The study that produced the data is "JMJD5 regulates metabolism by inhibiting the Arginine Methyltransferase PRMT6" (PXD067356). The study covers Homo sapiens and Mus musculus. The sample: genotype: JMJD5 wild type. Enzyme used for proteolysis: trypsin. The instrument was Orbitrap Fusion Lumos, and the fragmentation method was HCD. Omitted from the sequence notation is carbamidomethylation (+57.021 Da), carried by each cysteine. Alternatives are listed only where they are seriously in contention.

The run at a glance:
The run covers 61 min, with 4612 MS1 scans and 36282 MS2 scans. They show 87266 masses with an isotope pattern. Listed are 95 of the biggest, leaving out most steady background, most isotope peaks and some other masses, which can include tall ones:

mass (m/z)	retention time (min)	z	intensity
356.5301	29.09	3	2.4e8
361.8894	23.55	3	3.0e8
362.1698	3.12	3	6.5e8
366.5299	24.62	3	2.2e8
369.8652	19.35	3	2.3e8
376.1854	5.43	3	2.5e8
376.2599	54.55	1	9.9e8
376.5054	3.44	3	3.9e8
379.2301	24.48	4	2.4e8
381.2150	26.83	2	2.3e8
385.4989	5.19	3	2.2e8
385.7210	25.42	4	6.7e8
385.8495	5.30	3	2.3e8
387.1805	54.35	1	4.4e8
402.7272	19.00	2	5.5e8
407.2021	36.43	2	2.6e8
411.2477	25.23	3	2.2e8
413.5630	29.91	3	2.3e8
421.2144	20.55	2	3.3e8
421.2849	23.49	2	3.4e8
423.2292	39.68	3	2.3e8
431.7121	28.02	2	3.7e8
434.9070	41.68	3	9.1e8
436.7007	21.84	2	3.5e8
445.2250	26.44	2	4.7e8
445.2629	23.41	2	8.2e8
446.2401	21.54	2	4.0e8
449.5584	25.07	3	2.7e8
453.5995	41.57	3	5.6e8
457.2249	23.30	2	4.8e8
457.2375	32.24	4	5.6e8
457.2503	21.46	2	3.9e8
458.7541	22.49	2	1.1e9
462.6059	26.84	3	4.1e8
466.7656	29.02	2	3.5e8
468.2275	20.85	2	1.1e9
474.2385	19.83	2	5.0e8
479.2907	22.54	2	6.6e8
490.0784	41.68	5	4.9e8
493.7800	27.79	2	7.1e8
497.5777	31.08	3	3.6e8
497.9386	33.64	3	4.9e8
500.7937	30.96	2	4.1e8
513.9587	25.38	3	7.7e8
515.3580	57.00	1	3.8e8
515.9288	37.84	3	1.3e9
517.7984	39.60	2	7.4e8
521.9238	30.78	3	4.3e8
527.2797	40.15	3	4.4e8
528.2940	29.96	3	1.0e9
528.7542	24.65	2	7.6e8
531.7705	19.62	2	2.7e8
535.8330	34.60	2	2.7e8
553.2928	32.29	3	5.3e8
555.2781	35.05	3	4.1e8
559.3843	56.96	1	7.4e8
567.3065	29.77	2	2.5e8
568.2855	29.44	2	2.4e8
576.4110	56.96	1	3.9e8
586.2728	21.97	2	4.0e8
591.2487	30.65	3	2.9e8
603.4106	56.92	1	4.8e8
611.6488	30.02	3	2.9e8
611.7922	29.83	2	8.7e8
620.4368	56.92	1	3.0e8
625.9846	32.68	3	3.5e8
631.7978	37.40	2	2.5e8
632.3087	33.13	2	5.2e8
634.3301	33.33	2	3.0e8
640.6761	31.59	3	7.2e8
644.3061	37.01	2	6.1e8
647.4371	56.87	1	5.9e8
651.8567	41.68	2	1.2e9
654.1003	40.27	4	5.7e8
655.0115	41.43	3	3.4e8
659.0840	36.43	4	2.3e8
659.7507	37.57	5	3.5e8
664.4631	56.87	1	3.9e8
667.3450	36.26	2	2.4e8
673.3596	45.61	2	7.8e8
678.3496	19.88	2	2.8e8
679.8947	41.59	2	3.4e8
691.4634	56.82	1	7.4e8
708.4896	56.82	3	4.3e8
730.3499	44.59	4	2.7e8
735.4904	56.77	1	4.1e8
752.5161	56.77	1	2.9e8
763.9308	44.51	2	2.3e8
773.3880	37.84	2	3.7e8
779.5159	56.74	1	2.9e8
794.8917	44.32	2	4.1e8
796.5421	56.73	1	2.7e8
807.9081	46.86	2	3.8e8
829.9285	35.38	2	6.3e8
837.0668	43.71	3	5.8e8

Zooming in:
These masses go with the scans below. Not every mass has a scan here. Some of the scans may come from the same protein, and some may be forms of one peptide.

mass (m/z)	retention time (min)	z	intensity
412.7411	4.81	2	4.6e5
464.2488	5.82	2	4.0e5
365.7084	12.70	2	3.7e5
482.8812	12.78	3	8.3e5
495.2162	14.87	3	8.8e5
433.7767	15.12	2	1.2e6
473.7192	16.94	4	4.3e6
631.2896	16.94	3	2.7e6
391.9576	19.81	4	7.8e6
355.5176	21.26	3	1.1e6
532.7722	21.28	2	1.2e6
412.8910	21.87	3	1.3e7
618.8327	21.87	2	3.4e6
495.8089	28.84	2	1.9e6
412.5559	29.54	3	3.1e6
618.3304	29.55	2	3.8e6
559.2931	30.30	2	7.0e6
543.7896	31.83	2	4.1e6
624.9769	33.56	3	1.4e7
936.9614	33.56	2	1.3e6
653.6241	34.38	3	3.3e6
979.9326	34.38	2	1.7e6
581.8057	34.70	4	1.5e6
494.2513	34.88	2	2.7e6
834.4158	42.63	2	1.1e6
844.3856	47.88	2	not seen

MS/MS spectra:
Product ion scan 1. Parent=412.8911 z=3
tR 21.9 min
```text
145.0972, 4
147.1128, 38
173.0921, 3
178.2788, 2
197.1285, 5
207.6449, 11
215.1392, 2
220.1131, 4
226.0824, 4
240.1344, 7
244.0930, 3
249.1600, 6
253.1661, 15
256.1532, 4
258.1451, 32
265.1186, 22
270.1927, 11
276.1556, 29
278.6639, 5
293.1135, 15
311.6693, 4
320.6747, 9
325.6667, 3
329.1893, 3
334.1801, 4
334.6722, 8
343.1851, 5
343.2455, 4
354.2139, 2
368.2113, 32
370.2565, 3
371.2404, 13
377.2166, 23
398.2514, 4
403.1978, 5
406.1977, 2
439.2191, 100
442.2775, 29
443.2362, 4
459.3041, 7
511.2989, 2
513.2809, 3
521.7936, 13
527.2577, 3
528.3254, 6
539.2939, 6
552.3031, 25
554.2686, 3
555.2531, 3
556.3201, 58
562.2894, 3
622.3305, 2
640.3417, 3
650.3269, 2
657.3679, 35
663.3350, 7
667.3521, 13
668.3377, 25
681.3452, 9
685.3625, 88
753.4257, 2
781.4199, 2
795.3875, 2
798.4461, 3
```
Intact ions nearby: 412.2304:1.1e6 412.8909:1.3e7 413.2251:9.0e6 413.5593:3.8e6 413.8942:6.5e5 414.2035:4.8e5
Possible sequences:
- LRTANEIYEK (99%)
Matched peaks: 439.2191 is y3+, 685.3625 is b6+, 556.3201 is b5+, 147.1128 is y1+, 657.3679 is a6+, 258.1451 is y2-H2O+, 442.2775 is b4+, 276.1556 is y2+, 668.3377 is b6-NH3+, 552.3031 is y4+, 265.1186 is int. YE-CO, 253.1661 is b2-NH3+, 293.1135 is int. YE, 667.3521 is b6-H2O+, 371.2404 is b3+, 270.1927 is b2+, 681.3452 is y5+, 334.6722 is b6-NH3++, 663.3350 is y5-H2O+, 528.3254 is a5+, 539.2939 is b5-NH3+, 343.1851 is b6++, 278.6639 is b5++, 343.2455 is a3+, 220.1131 is y3++, 443.2362 is int. RTAN, 334.1801 is b6-H2O++, 226.0824 is int. NE-H2O, 145.0972 is int. TA-CO, 173.0921 is int. TA, 562.2894 is y9++, 798.4461 is b7+, 244.0930 is int. NE, 781.4199 is b7-NH3+, 406.1977 is int. EIY, 795.3875 is y6+, 354.2139 is b3-NH3+

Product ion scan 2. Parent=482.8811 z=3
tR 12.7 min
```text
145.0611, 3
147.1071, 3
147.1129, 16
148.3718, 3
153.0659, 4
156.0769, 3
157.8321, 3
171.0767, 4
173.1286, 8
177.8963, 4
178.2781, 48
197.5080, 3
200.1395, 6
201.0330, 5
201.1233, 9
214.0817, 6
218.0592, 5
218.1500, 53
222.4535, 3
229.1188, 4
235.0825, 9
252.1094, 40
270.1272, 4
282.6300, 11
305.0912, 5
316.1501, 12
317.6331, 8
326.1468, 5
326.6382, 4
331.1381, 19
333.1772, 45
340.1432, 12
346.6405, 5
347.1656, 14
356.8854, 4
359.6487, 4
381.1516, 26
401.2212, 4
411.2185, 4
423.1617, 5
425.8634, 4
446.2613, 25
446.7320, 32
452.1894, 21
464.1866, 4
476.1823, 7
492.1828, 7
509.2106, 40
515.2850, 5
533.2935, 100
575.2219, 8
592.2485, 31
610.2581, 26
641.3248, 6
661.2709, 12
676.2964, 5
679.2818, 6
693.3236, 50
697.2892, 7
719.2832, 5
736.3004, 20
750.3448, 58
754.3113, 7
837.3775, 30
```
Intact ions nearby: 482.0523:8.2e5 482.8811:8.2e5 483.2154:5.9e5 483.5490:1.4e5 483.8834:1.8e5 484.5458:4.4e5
Possible sequences: none found

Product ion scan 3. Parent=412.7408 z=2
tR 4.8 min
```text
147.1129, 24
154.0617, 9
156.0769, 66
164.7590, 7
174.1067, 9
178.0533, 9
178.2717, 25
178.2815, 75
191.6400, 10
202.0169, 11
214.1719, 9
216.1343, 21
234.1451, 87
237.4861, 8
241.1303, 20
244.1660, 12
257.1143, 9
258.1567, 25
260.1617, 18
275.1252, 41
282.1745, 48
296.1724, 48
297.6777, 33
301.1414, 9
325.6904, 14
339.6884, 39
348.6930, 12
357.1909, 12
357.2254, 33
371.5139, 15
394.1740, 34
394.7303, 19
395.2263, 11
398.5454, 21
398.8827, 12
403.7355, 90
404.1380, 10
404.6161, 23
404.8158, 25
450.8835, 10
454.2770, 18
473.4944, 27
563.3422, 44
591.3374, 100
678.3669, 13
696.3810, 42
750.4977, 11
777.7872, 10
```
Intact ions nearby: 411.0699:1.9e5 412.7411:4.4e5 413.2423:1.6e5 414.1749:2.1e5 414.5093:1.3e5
Possible sequences:
- TRVPHSK (90%)
Matched peaks: 591.3374 is b5+, 403.7355 is precursor-H2O++, 234.1451 is y2+, 296.1724 is b5++, 563.3422 is a5+, 339.6884 is b6++, 357.2254 is b3+, 258.1567 is b2+, 147.1129 is y1+, 216.1343 is y2-H2O+, 241.1303 is b2-NH3+, 454.2770 is b4+, 678.3669 is b6+

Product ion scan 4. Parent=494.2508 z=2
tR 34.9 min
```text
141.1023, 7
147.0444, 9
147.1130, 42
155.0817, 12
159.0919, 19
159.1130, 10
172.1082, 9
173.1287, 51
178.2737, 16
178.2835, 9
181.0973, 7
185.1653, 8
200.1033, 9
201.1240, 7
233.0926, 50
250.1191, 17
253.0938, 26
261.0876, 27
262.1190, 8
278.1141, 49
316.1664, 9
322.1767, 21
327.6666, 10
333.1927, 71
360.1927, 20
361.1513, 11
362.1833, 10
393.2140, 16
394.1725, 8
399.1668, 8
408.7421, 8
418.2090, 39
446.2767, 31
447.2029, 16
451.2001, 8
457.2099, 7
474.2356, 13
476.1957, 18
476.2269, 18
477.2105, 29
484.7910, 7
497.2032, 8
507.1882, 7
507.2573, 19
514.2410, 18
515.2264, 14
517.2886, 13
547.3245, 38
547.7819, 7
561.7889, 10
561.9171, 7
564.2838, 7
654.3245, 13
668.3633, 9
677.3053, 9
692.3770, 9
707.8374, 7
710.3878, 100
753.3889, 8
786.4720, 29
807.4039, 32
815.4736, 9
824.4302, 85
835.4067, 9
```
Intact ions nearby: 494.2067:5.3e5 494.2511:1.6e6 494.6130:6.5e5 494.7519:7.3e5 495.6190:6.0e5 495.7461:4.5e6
Possible sequences:
- YNYTLWK (99%)
Matched peaks: 710.3878 is y5+, 824.4302 is y6+, 333.1927 is y2+, 278.1141 is b2+, 147.1130 is y1+, 547.3245 is y4+, 807.4039 is y6-NH3+, 446.2767 is y3+, 261.0876 is b2-NH3+, 159.0919 is imm W, 250.1191 is a2+, 316.1664 is y2-NH3+, 692.3770 is y5-H2O+, 564.2838 is int. YTLW

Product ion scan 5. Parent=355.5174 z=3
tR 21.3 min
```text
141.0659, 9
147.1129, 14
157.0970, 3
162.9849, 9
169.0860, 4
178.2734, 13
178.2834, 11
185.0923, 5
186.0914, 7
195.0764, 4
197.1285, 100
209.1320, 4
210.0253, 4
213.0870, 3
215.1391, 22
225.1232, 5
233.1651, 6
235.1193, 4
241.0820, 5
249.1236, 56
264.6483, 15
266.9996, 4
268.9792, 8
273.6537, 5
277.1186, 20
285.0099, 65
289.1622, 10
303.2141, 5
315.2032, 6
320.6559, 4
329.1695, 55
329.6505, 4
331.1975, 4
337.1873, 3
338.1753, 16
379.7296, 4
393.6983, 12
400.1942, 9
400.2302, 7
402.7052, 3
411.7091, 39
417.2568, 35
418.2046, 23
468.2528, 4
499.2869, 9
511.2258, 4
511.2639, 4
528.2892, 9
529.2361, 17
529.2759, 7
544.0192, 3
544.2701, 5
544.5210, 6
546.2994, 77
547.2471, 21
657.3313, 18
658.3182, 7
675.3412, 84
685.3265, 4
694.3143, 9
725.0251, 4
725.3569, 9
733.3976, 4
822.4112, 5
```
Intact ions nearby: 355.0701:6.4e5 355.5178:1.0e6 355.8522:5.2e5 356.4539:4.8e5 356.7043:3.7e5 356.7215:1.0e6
Possible sequences:
- ELFEENRK (99%)
Matched peaks: 675.3412 is y5+, 546.2994 is y4+, 249.1236 is int. FE-CO, 329.1695 is y5-H2O++, 411.7091 is y6++, 417.2568 is y3+, 215.1391 is a2+, 277.1186 is int. FE, 657.3313 is y5-H2O+, 529.2361 is int. EENR, 338.1753 is y5++, 264.6483 is y4-H2O++, 147.1129 is y1+, 528.2892 is y4-H2O+, 400.1942 is int. ENR, 658.3182 is y5-NH3+, 400.2302 is y3-NH3+, 529.2759 is y4-NH3+, 273.6537 is y4++, 225.1232 is b2-H2O+, 822.4112 is y6+, 303.2141 is y2+, 209.1320 is y3++, 468.2528 is y7++, 402.7052 is y6-H2O++

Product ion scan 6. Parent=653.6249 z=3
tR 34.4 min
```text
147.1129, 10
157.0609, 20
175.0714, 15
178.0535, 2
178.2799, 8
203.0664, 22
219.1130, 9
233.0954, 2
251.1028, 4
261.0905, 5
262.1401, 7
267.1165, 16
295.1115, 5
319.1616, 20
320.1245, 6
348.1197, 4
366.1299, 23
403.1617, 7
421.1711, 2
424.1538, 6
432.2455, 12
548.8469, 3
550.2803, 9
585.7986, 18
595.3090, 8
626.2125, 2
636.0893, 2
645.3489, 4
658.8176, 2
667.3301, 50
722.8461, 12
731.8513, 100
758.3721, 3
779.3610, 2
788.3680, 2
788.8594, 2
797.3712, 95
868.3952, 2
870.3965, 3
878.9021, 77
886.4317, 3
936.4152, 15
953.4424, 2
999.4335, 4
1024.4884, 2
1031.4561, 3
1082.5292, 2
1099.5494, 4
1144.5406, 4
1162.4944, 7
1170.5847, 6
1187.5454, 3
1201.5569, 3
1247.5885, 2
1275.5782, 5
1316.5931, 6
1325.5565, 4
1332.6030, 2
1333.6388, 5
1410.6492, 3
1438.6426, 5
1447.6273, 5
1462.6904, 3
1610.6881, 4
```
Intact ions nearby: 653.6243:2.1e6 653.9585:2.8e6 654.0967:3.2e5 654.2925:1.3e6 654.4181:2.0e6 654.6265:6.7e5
Possible sequences:
- SDYMEYAGRQYYLGDK (99%)
Matched peaks: 731.8513 is y12++, 797.3712 is y13++, 878.9021 is y14++, 667.3301 is y11++, 366.1299 is b3+, 203.0664 is b2+, 319.1616 is y3+, 585.7986 is y10++, 267.1165 is int. YM-CO, 936.4152 is y15++, 175.0714 is a2+, 722.8461 is y12-H2O++, 432.2455 is y4+, 147.1129 is y1+, 550.2803 is y9++, 595.3090 is y5+, 262.1401 is y2+, 424.1538 is int. YME, 1170.5847 is y10+, 295.1115 is int. YM, 261.0905 is int. ME, 1099.5494 is y9+, 348.1197 is b3-H2O+, 758.3721 is y6+, 870.3965 is y14-NH3++, 1462.6904 is y12+, 886.4317 is y7+, 233.0954 is int. ME-CO, 788.3680 is y13-H2O++, 788.8594 is y13-NH3++, 626.2125 is b5+, 658.8176 is y11-NH3++, 421.1711 is int. EYAG, 1082.5292 is y9-NH3+

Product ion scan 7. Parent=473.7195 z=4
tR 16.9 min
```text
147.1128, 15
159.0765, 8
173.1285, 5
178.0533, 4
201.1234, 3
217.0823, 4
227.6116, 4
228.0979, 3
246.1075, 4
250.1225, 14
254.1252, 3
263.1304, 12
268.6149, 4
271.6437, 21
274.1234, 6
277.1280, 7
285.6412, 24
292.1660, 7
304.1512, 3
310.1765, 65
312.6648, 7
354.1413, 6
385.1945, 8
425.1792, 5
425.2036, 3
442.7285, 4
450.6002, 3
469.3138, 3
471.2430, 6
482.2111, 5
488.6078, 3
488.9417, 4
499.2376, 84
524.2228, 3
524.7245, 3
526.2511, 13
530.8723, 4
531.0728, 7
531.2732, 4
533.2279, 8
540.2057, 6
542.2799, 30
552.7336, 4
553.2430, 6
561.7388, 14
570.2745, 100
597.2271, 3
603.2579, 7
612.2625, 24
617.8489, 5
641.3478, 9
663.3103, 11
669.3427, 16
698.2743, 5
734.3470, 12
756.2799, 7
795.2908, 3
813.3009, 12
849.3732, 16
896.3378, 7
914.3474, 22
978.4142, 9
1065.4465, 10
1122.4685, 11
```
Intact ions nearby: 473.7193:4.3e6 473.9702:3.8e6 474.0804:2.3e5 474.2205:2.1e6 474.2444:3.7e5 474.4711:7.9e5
Possible sequences:
- NRNNAVTGSEDAHTDYK (99%)
Matched peaks: 570.2745 is b5+, 499.2376 is b4+, 310.1765 is y2+, 542.2799 is a5+, 612.2625 is y11++, 285.6412 is b5++, 669.3427 is b6+, 849.3732 is y7+, 147.1128 is y1+, 561.7388 is y10++, 250.1225 is b4++, 526.2511 is y4+, 734.3470 is y6+, 663.3103 is y5+, 1122.4685 is y10+, 1065.4465 is y9+, 978.4142 is y8+, 641.3478 is a6+, 533.2279 is y9++, 159.0765 is int. TG, 385.1945 is b3+, 603.2579 is y11-H2O++, 277.1280 is b5-NH3++, 292.1660 is y2-H2O+, 354.1413 is int. HTD, 553.2430 is b5-NH3+, 471.2430 is a4+, 425.1792 is int. DAHT, 482.2111 is b4-NH3+, 173.1285 is int. VT-CO, 217.0823 is int. SE, 246.1075 is int. TGS, 552.7336 is y10-H2O++, 228.0979 is int. TGS-H2O, 201.1234 is int. VT, 425.2036 is y3+, 254.1252 is b2-NH3+, 524.7245 is y9-H2O++ isotope, 524.2228 is y9-H2O++

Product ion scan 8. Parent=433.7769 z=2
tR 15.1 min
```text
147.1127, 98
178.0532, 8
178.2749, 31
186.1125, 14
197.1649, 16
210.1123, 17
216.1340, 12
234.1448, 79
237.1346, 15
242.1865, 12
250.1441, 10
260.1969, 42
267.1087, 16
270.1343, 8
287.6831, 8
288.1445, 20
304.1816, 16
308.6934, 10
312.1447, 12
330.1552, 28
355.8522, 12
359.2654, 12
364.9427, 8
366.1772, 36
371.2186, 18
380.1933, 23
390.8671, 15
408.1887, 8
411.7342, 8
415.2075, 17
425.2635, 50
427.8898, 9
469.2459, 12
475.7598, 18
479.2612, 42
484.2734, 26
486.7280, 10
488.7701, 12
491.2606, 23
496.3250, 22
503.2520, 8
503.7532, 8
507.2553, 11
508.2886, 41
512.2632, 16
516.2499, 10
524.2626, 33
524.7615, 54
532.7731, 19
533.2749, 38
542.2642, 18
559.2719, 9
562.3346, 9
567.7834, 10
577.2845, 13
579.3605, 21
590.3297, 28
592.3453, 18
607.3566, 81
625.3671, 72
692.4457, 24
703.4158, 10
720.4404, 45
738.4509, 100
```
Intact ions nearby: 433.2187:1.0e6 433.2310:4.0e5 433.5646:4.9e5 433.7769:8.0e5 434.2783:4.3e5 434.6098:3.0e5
Possible sequences:
- KLEHVIK (99%)
Matched peaks: 738.4509 is y6+, 147.1127 is y1+, 607.3566 is b5+, 625.3671 is y5+, 425.2635 is precursor-NH3++, 720.4404 is b6+, 260.1969 is y2+, 479.2612 is int. LEHV, 508.2886 is b4+, 366.1772 is int. EHV, 590.3297 is b5-NH3+, 692.4457 is a6+, 491.2606 is b4-NH3+, 380.1933 is int. LEH, 496.3250 is y4+, 579.3605 is a5+, 267.1087 is int. EH, 304.1816 is b5++, 237.1346 is int. HV, 359.2654 is y3+, 242.1865 is b2+, 703.4158 is b6-NH3+

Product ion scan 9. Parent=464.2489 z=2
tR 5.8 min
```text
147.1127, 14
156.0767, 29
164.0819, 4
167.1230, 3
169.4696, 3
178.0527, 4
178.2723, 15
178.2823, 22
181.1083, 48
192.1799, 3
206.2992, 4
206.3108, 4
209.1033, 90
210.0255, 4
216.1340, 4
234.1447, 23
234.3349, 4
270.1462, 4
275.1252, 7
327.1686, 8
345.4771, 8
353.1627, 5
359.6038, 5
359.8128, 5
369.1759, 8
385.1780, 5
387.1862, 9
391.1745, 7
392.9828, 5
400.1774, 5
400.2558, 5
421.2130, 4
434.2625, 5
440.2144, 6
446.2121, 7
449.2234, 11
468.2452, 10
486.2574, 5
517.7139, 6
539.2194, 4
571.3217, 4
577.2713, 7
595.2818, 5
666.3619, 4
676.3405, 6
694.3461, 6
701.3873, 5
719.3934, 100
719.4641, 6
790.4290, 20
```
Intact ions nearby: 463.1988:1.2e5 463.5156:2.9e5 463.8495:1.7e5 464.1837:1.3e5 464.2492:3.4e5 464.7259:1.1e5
Possible sequences:
- HAPTSTVSK (99%)
Matched peaks: 719.3934 is y7+, 209.1033 is b2+, 181.1083 is a2+, 234.1447 is y2+, 790.4290 is y8+, 147.1127 is y1+, 387.1862 is int. PTST, 577.2713 is b6-H2O+, 694.3461 is b7+, 676.3405 is b7-H2O+, 434.2625 is y4+, 701.3873 is y7-H2O+, 486.2574 is int. PTSTV, 595.2818 is b6+, 270.1462 is int. APT, 216.1340 is y2-H2O+

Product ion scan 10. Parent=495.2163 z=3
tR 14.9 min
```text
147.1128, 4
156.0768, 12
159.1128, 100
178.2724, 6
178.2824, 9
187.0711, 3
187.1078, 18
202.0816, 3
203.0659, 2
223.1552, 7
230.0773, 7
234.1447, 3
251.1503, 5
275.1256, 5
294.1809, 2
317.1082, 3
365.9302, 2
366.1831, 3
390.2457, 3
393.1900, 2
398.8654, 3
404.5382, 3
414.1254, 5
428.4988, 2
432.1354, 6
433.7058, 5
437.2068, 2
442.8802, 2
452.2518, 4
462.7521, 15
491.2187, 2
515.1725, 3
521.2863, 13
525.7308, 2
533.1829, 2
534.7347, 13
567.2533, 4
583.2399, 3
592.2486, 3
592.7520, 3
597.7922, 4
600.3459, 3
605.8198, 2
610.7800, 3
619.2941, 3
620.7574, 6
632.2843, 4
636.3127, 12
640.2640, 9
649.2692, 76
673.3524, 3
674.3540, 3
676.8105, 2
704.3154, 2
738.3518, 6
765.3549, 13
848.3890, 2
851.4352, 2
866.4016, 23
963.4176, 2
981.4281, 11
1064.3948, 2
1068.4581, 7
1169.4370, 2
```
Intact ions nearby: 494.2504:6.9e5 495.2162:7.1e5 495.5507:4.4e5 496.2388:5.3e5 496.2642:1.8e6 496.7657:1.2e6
Possible sequences:
- SVGGDSDTEDMRSK (99%)
Matched peaks: 159.1128 is a2+, 649.2692 is y12++, 866.4016 is y7+, 187.1078 is b2+, 521.2863 is y4+, 765.3549 is y6+, 534.7347 is y9++, 636.3127 is y5+, 981.4281 is y8+, 640.2640 is y12-H2O++, 1068.4581 is y9+, 230.0773 is int. GGD, 620.7574 is y11++, 433.7058 is y7++, 147.1128 is y1+, 390.2457 is y3+, 592.7520 is y10++ isotope, 592.2486 is y10++, 234.1447 is y2+, 583.2399 is y10-H2O++, 317.1082 is int. GGDS, 491.2187 is y8++, 848.3890 is y7-H2O+, 525.7308 is y9-H2O++, 963.4176 is y8-H2O+, 203.0659 is int. DS

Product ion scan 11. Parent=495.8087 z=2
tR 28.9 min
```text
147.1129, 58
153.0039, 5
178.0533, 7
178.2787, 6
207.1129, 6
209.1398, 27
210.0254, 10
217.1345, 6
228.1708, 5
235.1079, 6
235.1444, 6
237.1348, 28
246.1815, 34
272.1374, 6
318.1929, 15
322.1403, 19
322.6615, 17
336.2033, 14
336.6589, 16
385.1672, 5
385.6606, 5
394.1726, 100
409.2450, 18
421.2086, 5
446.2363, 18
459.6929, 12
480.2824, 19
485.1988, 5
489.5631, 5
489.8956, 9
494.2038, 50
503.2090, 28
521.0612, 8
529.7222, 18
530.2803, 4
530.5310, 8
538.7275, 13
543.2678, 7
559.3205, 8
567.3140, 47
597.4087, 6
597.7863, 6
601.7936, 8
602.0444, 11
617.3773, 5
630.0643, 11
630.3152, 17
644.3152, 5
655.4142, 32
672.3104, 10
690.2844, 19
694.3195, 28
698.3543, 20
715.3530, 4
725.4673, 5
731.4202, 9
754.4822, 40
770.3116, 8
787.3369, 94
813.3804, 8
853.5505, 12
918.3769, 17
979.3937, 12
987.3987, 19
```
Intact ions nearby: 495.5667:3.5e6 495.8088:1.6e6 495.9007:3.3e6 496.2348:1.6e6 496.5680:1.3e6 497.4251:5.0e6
Possible sequences:
- HVVPLANLK (99%)
Matched peaks: 147.1129 is y1+, 754.4822 is y7+, 655.4142 is y6+, 237.1348 is b2+, 209.1398 is a2+, 318.1929 is b3-H2O+, 336.2033 is b3+, 853.5505 is y8+, 731.4202 is b7+, 217.1345 is b4++, 617.3773 is b6+

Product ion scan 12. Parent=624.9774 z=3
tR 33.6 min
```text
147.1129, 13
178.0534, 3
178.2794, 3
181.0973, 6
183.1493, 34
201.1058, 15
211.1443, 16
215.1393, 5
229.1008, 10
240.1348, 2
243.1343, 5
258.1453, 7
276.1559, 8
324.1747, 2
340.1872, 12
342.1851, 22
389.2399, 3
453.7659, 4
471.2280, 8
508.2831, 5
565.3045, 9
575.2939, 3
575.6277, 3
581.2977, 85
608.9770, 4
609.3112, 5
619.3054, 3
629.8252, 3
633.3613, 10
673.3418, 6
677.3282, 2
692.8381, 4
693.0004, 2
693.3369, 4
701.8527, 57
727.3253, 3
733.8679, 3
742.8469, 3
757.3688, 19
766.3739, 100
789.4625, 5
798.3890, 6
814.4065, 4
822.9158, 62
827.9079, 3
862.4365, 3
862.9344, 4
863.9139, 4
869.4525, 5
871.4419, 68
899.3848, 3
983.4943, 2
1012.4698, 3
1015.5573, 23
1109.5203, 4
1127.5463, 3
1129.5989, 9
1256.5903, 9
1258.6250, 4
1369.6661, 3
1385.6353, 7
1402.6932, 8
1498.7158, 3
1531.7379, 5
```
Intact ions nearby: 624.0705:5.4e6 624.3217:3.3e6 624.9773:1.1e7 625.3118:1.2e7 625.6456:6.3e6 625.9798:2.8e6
Possible sequences:
- MPIEGSENPERPFLEK (99%)
Matched peaks: 766.3739 is y13++, 581.2977 is y15+++, 871.4419 is y15++, 822.9158 is y14++, 701.8527 is y12++, 183.1493 is int. PI-CO, 1015.5573 is y8+, 342.1851 is b3+, 757.3688 is y13-H2O++, 211.1443 is int. PI, 201.1058 is a2+, 147.1129 is y1+, 340.1872 is int. PIE, 633.3613 is y5+, 229.1008 is b2+, 1129.5989 is y9+, 565.3045 is y9++, 471.2280 is b4+, 1402.6932 is y12+, 276.1559 is y2+, 258.1453 is y2-H2O+, 673.3418 is y11++, 243.1343 is int. IE, 1531.7379 is y13+, 789.4625 is y6+, 508.2831 is y8++, 215.1393 is int. IE-CO, 862.9344 is y15-NH3++, 693.3369 is y12-NH3++, 814.4065 is y14-NH3++, 863.9139 is b15++, 389.2399 is y3+, 619.3054 is precursor-NH3+++, 742.8469 is b13++, 629.8252 is y10++, 862.4365 is y15-H2O++, 324.1747 is b3-H2O+

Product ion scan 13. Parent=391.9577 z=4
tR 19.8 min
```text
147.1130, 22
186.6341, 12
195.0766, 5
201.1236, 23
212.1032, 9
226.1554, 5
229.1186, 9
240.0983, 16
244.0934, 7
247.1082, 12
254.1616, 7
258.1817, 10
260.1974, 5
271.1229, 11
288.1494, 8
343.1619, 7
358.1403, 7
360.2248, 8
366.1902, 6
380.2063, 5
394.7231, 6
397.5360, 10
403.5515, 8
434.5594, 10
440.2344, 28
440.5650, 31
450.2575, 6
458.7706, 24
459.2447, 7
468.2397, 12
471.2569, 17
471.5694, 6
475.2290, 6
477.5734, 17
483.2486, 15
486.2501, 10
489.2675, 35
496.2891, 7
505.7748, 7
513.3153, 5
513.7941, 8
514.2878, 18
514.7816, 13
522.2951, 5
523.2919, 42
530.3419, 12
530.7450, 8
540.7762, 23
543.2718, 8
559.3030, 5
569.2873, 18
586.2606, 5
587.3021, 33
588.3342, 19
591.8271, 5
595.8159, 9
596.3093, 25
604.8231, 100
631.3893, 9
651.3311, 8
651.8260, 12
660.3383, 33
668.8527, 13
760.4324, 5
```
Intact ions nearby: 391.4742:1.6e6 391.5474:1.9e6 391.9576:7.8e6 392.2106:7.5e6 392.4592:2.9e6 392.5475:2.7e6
Possible sequences:
- VEQYERETNRLK (99%)
Matched peaks: 604.8231 is y9++, 523.2919 is y8++, 660.3383 is y10-NH3++, 596.3093 is y9-NH3++, 458.7706 is y7++, 201.1236 is a2+, 147.1130 is y1+, 514.2878 is y8-H2O++, 514.7816 is y8-NH3++, 668.8527 is y10++, 530.3419 is y4+, 631.3893 is y5+, 229.1186 is b2+, 595.8159 is y9-H2O++, 403.5515 is y9+++, 450.2575 is y7-NH3++, 513.3153 is y4-NH3+, 760.4324 is y6+, 260.1974 is y2+
Likely also present: MRPTTVENVK, charge 3, m/z 392.21; its peaks: 288.1494 is b2+, 360.2248 is y3+, 486.2501 is b4+, 489.2675 is y4+, 587.3021 is b5+, 588.3342 is y5+

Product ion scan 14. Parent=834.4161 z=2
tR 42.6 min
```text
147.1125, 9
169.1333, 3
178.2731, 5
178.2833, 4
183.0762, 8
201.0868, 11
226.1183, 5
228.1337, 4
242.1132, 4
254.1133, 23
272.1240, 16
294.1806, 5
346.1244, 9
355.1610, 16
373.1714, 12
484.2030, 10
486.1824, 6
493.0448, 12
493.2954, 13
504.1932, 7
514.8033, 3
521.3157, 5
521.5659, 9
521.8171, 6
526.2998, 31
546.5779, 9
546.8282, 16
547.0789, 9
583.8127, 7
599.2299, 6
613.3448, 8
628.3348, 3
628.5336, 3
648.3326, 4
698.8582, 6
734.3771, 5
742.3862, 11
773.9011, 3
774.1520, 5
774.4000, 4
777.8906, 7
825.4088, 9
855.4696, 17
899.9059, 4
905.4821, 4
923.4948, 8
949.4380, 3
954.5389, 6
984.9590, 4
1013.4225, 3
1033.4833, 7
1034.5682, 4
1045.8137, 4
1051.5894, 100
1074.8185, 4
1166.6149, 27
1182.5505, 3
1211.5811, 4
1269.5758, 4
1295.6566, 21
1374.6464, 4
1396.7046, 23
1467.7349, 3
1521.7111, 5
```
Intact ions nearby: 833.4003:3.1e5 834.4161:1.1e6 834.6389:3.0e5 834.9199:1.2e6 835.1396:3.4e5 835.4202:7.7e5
Possible sequences:
- [+42.0106]-ASATEDPVLERYFK (99%)
Matched peaks: 1051.5894 is y8+, 526.2998 is y8++, 1166.6149 is y9+, 254.1133 is b3-H2O+, 1396.7046 is y11+, 1295.6566 is y10+, 855.4696 is y6+, 355.1610 is b4-H2O+, 272.1240 is b3+, 373.1714 is b4+, 742.3862 is y5+, 201.0868 is b2+, 484.2030 is b5-H2O+, 825.4088 is precursor-H2O++, 147.1125 is y1+, 346.1244 is int. TED, 613.3448 is y4+, 183.0762 is b2-H2O+, 777.8906 is y13++, 583.8127 is y9++, 599.2299 is b6-H2O+, 698.8582 is y11++, 954.5389 is y7+, 1521.7111 is b13+, 734.3771 is y12++, 294.1806 is y2+, 1211.5811 is b11+, 1034.5682 is y8-NH3+, 648.3326 is y10++, 1374.6464 is b12+, 1467.7349 is y12+

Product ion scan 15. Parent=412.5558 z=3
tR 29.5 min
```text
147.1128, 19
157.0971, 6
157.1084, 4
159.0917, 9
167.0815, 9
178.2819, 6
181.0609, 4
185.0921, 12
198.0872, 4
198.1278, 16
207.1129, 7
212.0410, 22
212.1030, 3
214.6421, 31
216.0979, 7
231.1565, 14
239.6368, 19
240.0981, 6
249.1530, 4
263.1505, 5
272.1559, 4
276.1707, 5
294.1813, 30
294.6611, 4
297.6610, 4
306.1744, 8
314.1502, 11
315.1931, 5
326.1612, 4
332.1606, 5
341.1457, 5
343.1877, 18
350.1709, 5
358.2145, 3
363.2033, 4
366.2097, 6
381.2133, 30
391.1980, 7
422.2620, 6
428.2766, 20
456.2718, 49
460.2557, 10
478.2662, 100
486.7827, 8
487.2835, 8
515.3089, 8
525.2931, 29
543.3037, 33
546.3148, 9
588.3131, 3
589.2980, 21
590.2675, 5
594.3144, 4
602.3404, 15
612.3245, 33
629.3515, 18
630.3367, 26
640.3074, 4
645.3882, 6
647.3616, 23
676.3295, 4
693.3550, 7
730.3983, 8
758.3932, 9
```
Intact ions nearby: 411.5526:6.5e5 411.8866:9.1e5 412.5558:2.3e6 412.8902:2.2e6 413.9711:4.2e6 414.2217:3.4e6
Possible sequences:
- RWLSSQPSFK (99%)
Matched peaks: 478.2662 is y4+, 456.2718 is b3+, 612.3245 is b5-H2O+, 543.3037 is b4+, 294.1813 is y2+, 381.2133 is y3+, 525.2931 is b4-H2O+, 630.3367 is b5+, 589.2980 is y5-NH3+, 428.2766 is a3+, 239.6368 is y4++, 147.1128 is y1+, 343.1877 is b2+, 602.3404 is a5+, 185.0921 is int. PS, 314.1502 is int. PSF-H2O, 460.2557 is y4-H2O+, 758.3932 is b6+, 159.0917 is imm W, 167.0815 is int. PS-H2O, 515.3089 is a4+, 730.3983 is a6+, 693.3550 is y6+, 216.0979 is int. SQ, 157.0971 is int. PS-CO, 332.1606 is int. PSF, 276.1707 is y2-H2O+, 315.1931 is a2+, 263.1505 is b4-H2O++, 326.1612 is b2-NH3+, 272.1559 is b4++, 363.2033 is y3-H2O+, 294.6611 is y5-H2O++, 676.3295 is y6-NH3+, 198.0872 is int. SQ-H2O, 588.3131 is y5-H2O+

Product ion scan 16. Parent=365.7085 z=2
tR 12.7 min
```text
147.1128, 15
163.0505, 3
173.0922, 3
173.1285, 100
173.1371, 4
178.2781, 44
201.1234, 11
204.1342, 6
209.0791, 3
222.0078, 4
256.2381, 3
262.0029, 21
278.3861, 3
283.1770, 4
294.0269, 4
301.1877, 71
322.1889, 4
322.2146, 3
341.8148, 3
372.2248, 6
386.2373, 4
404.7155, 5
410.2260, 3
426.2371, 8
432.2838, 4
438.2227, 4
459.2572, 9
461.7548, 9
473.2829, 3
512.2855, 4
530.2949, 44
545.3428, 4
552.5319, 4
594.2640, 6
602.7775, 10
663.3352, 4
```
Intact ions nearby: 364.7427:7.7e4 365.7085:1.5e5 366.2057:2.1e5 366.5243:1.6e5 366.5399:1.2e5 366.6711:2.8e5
Possible sequences:
- SIASAPGK (99%)
Matched peaks: 173.1285 is a2+, 301.1877 is y3+, 530.2949 is y6+, 147.1128 is y1+, 201.1234 is b2+, 459.2572 is y5+, 372.2248 is y4+, 204.1342 is y2+, 512.2855 is y6-H2O+, 283.1770 is y3-H2O+, 322.1889 is y7++

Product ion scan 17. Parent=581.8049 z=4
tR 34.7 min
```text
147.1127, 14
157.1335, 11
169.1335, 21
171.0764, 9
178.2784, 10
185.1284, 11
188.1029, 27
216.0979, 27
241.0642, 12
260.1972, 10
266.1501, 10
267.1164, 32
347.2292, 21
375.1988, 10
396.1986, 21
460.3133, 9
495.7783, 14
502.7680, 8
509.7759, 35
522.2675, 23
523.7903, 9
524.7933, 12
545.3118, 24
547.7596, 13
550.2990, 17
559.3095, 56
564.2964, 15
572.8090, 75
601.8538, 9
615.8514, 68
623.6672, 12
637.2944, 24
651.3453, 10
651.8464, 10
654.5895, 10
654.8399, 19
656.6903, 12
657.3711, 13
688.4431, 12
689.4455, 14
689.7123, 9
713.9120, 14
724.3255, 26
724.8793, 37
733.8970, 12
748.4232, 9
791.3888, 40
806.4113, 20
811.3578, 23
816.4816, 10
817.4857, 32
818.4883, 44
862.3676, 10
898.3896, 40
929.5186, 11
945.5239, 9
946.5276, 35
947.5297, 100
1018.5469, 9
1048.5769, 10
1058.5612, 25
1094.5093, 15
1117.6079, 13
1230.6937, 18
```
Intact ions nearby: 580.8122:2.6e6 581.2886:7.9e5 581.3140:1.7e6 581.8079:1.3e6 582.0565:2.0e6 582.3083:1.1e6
Possible sequences:
- IASNPLERHVIPVSSSDFNNK (99%)
Matched peaks: 615.8514 is b11++, 559.3095 is b10++, 898.3896 is y8+, 509.7759 is b9++, 188.1029 is y3++, 724.3255 is y6+, 637.2944 is y5+, 522.2675 is y4+, 811.3578 is y7+, 1230.6937 is b11+, 550.2990 is b10-H2O++, 1094.5093 is y10+, 147.1127 is y1+, 713.9120 is b13++, 547.7596 is y10++, 1117.6079 is b10+, 185.1284 is b2+, 157.1335 is a2+, 375.1988 is y3+, 748.4232 is b14-H2O++, 1018.5469 is b9+
Likely also present: NTEENLLSLK, charge 2, m/z 580.81; its peaks: 216.0979 is b2+, 260.1972 is y2+, 347.2292 is y3+, 460.3133 is y4+, 816.4816 is y7+, 945.5239 is y8+

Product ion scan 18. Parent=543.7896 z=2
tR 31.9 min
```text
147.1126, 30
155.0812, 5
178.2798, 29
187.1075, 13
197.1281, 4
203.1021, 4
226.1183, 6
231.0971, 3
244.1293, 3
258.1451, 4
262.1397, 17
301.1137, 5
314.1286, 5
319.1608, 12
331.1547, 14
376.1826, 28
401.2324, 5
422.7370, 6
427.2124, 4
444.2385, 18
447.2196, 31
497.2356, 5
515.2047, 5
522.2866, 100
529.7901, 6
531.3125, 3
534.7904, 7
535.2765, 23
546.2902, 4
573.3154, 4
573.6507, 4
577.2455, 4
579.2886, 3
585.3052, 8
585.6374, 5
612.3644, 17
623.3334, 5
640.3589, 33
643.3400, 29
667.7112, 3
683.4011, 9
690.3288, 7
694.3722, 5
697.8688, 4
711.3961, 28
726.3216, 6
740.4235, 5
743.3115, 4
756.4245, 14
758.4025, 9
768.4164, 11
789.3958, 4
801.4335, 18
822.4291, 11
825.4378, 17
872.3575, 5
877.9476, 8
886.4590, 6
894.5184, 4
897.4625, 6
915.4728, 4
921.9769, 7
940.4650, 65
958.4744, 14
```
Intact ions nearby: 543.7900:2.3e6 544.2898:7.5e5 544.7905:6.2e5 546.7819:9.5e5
Possible sequences:
- [+43.0058]-MRIPVAGGDK (90%)
Matched peaks: 940.4650 is b9+, 640.3589 is b5+, 447.2196 is y5+, 147.1126 is y1+, 643.3400 is y7+, 376.1826 is y4+, 711.3961 is b6+, 535.2765 is precursor-NH3++, 444.2385 is b3+, 262.1397 is y2+, 825.4378 is b8+, 612.3644 is a5+, 331.1547 is b2+, 756.4245 is y8+, 319.1608 is y3+, 768.4164 is b7+, 683.4011 is a6+, 314.1286 is b2-NH3+, 301.1137 is int. AGGD, 497.2356 is int. PVAGGD, 694.3722 is b6-NH3+, 623.3334 is b5-NH3+, 740.4235 is a7+, 546.2902 is y6+, 197.1281 is int. PV, 894.5184 is y9-H2O+, 427.2124 is b3-NH3+, 244.1293 is y2-H2O+

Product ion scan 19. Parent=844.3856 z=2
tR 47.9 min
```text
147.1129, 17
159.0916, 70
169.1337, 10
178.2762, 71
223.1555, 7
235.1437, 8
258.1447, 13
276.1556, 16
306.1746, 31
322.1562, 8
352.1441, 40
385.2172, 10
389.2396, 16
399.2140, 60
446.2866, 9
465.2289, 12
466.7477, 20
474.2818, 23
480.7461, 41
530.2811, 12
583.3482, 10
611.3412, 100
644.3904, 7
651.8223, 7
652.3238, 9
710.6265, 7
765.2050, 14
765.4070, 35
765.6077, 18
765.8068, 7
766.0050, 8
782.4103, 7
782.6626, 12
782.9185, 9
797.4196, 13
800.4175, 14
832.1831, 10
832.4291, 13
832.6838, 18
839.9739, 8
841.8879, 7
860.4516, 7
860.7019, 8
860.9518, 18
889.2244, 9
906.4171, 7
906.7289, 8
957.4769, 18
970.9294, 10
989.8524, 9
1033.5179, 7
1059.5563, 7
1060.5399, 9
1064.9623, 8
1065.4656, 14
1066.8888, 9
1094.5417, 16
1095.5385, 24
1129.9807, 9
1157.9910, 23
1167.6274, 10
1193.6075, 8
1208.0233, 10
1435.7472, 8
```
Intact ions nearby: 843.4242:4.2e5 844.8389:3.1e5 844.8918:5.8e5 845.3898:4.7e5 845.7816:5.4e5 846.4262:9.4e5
Possible sequences: no reliable match

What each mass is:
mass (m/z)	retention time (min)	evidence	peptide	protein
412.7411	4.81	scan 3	TRVPHSK	CCNT1
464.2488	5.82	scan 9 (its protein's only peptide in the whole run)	HAPTSTVSK	HIPK2 (rests on one peptide)
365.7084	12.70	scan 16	SIASAPGK	ALG13
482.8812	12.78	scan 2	unknown	-
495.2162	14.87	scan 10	SVGGDSDTEDMRSK	TASOR
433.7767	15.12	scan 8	KLEHVIK	CCNT1 (or a close relative)
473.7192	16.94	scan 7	NRNNAVTGSEDAHTDYK	ALG13
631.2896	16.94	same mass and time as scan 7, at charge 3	NRNNAVTGSEDAHTDYK	ALG13
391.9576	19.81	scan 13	VEQYERETNRLK	OBI1
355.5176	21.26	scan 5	ELFEENRK	TASOR
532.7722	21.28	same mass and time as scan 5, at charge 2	ELFEENRK	TASOR
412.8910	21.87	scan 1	LRTANEIYEK	OBI1
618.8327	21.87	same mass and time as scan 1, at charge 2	LRTANEIYEK	OBI1
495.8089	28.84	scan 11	HVVPLANLK	ALG13
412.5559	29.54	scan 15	RWLSSQPSFK	CCNT1
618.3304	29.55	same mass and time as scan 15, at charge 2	RWLSSQPSFK	CCNT1
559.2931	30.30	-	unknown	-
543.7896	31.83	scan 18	[+43.0058]-MRIPVAGGDK	CCNT1
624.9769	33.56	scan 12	MPIEGSENPERPFLEK	CCNT1
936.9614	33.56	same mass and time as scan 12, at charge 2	MPIEGSENPERPFLEK	CCNT1
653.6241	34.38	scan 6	SDYMEYAGRQYYLGDK	ALG13
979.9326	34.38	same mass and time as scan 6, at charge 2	SDYMEYAGRQYYLGDK	ALG13
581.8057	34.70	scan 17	IASNPLERHVIPVSSSDFNNK	TASOR
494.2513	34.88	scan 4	YNYTLWK	TASOR
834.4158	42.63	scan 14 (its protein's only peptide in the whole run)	[+42.0106]-ASATEDPVLERYFK	POC1B (rests on one peptide)
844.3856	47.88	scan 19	unknown	-

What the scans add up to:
- Scans 1 and 13: 2 peptides of ORC ubiquitin ligase 1 (OBI1, Q5W0B1). These scans cover residues 164-173 and 226-237 of its 726 residues.
- Scans 3, 8, 12, 15 and 18: 5 peptides of Cyclin-T1 (CCNT1, O60563). These scans cover residues 100-106, 333-342, 439-454, 462-471 and 632-638 of its 726 residues. 1 of the peptides could also come from a close relative.
- Scans 4, 5, 10 and 17: 4 peptides of Protein TASOR (TASOR, Q9UK61). These scans cover residues 354-360, 621-628, 694-707 and 1111-1131 of its 1670 residues.
- Scans 6, 7, 11 and 16: 4 peptides of UDP-N-acetylglucosamine transferase subunit ALG13 (ALG13, Q9NP73). These scans cover residues 138-145, 395-411, 483-498 and 535-543 of its 1137 residues.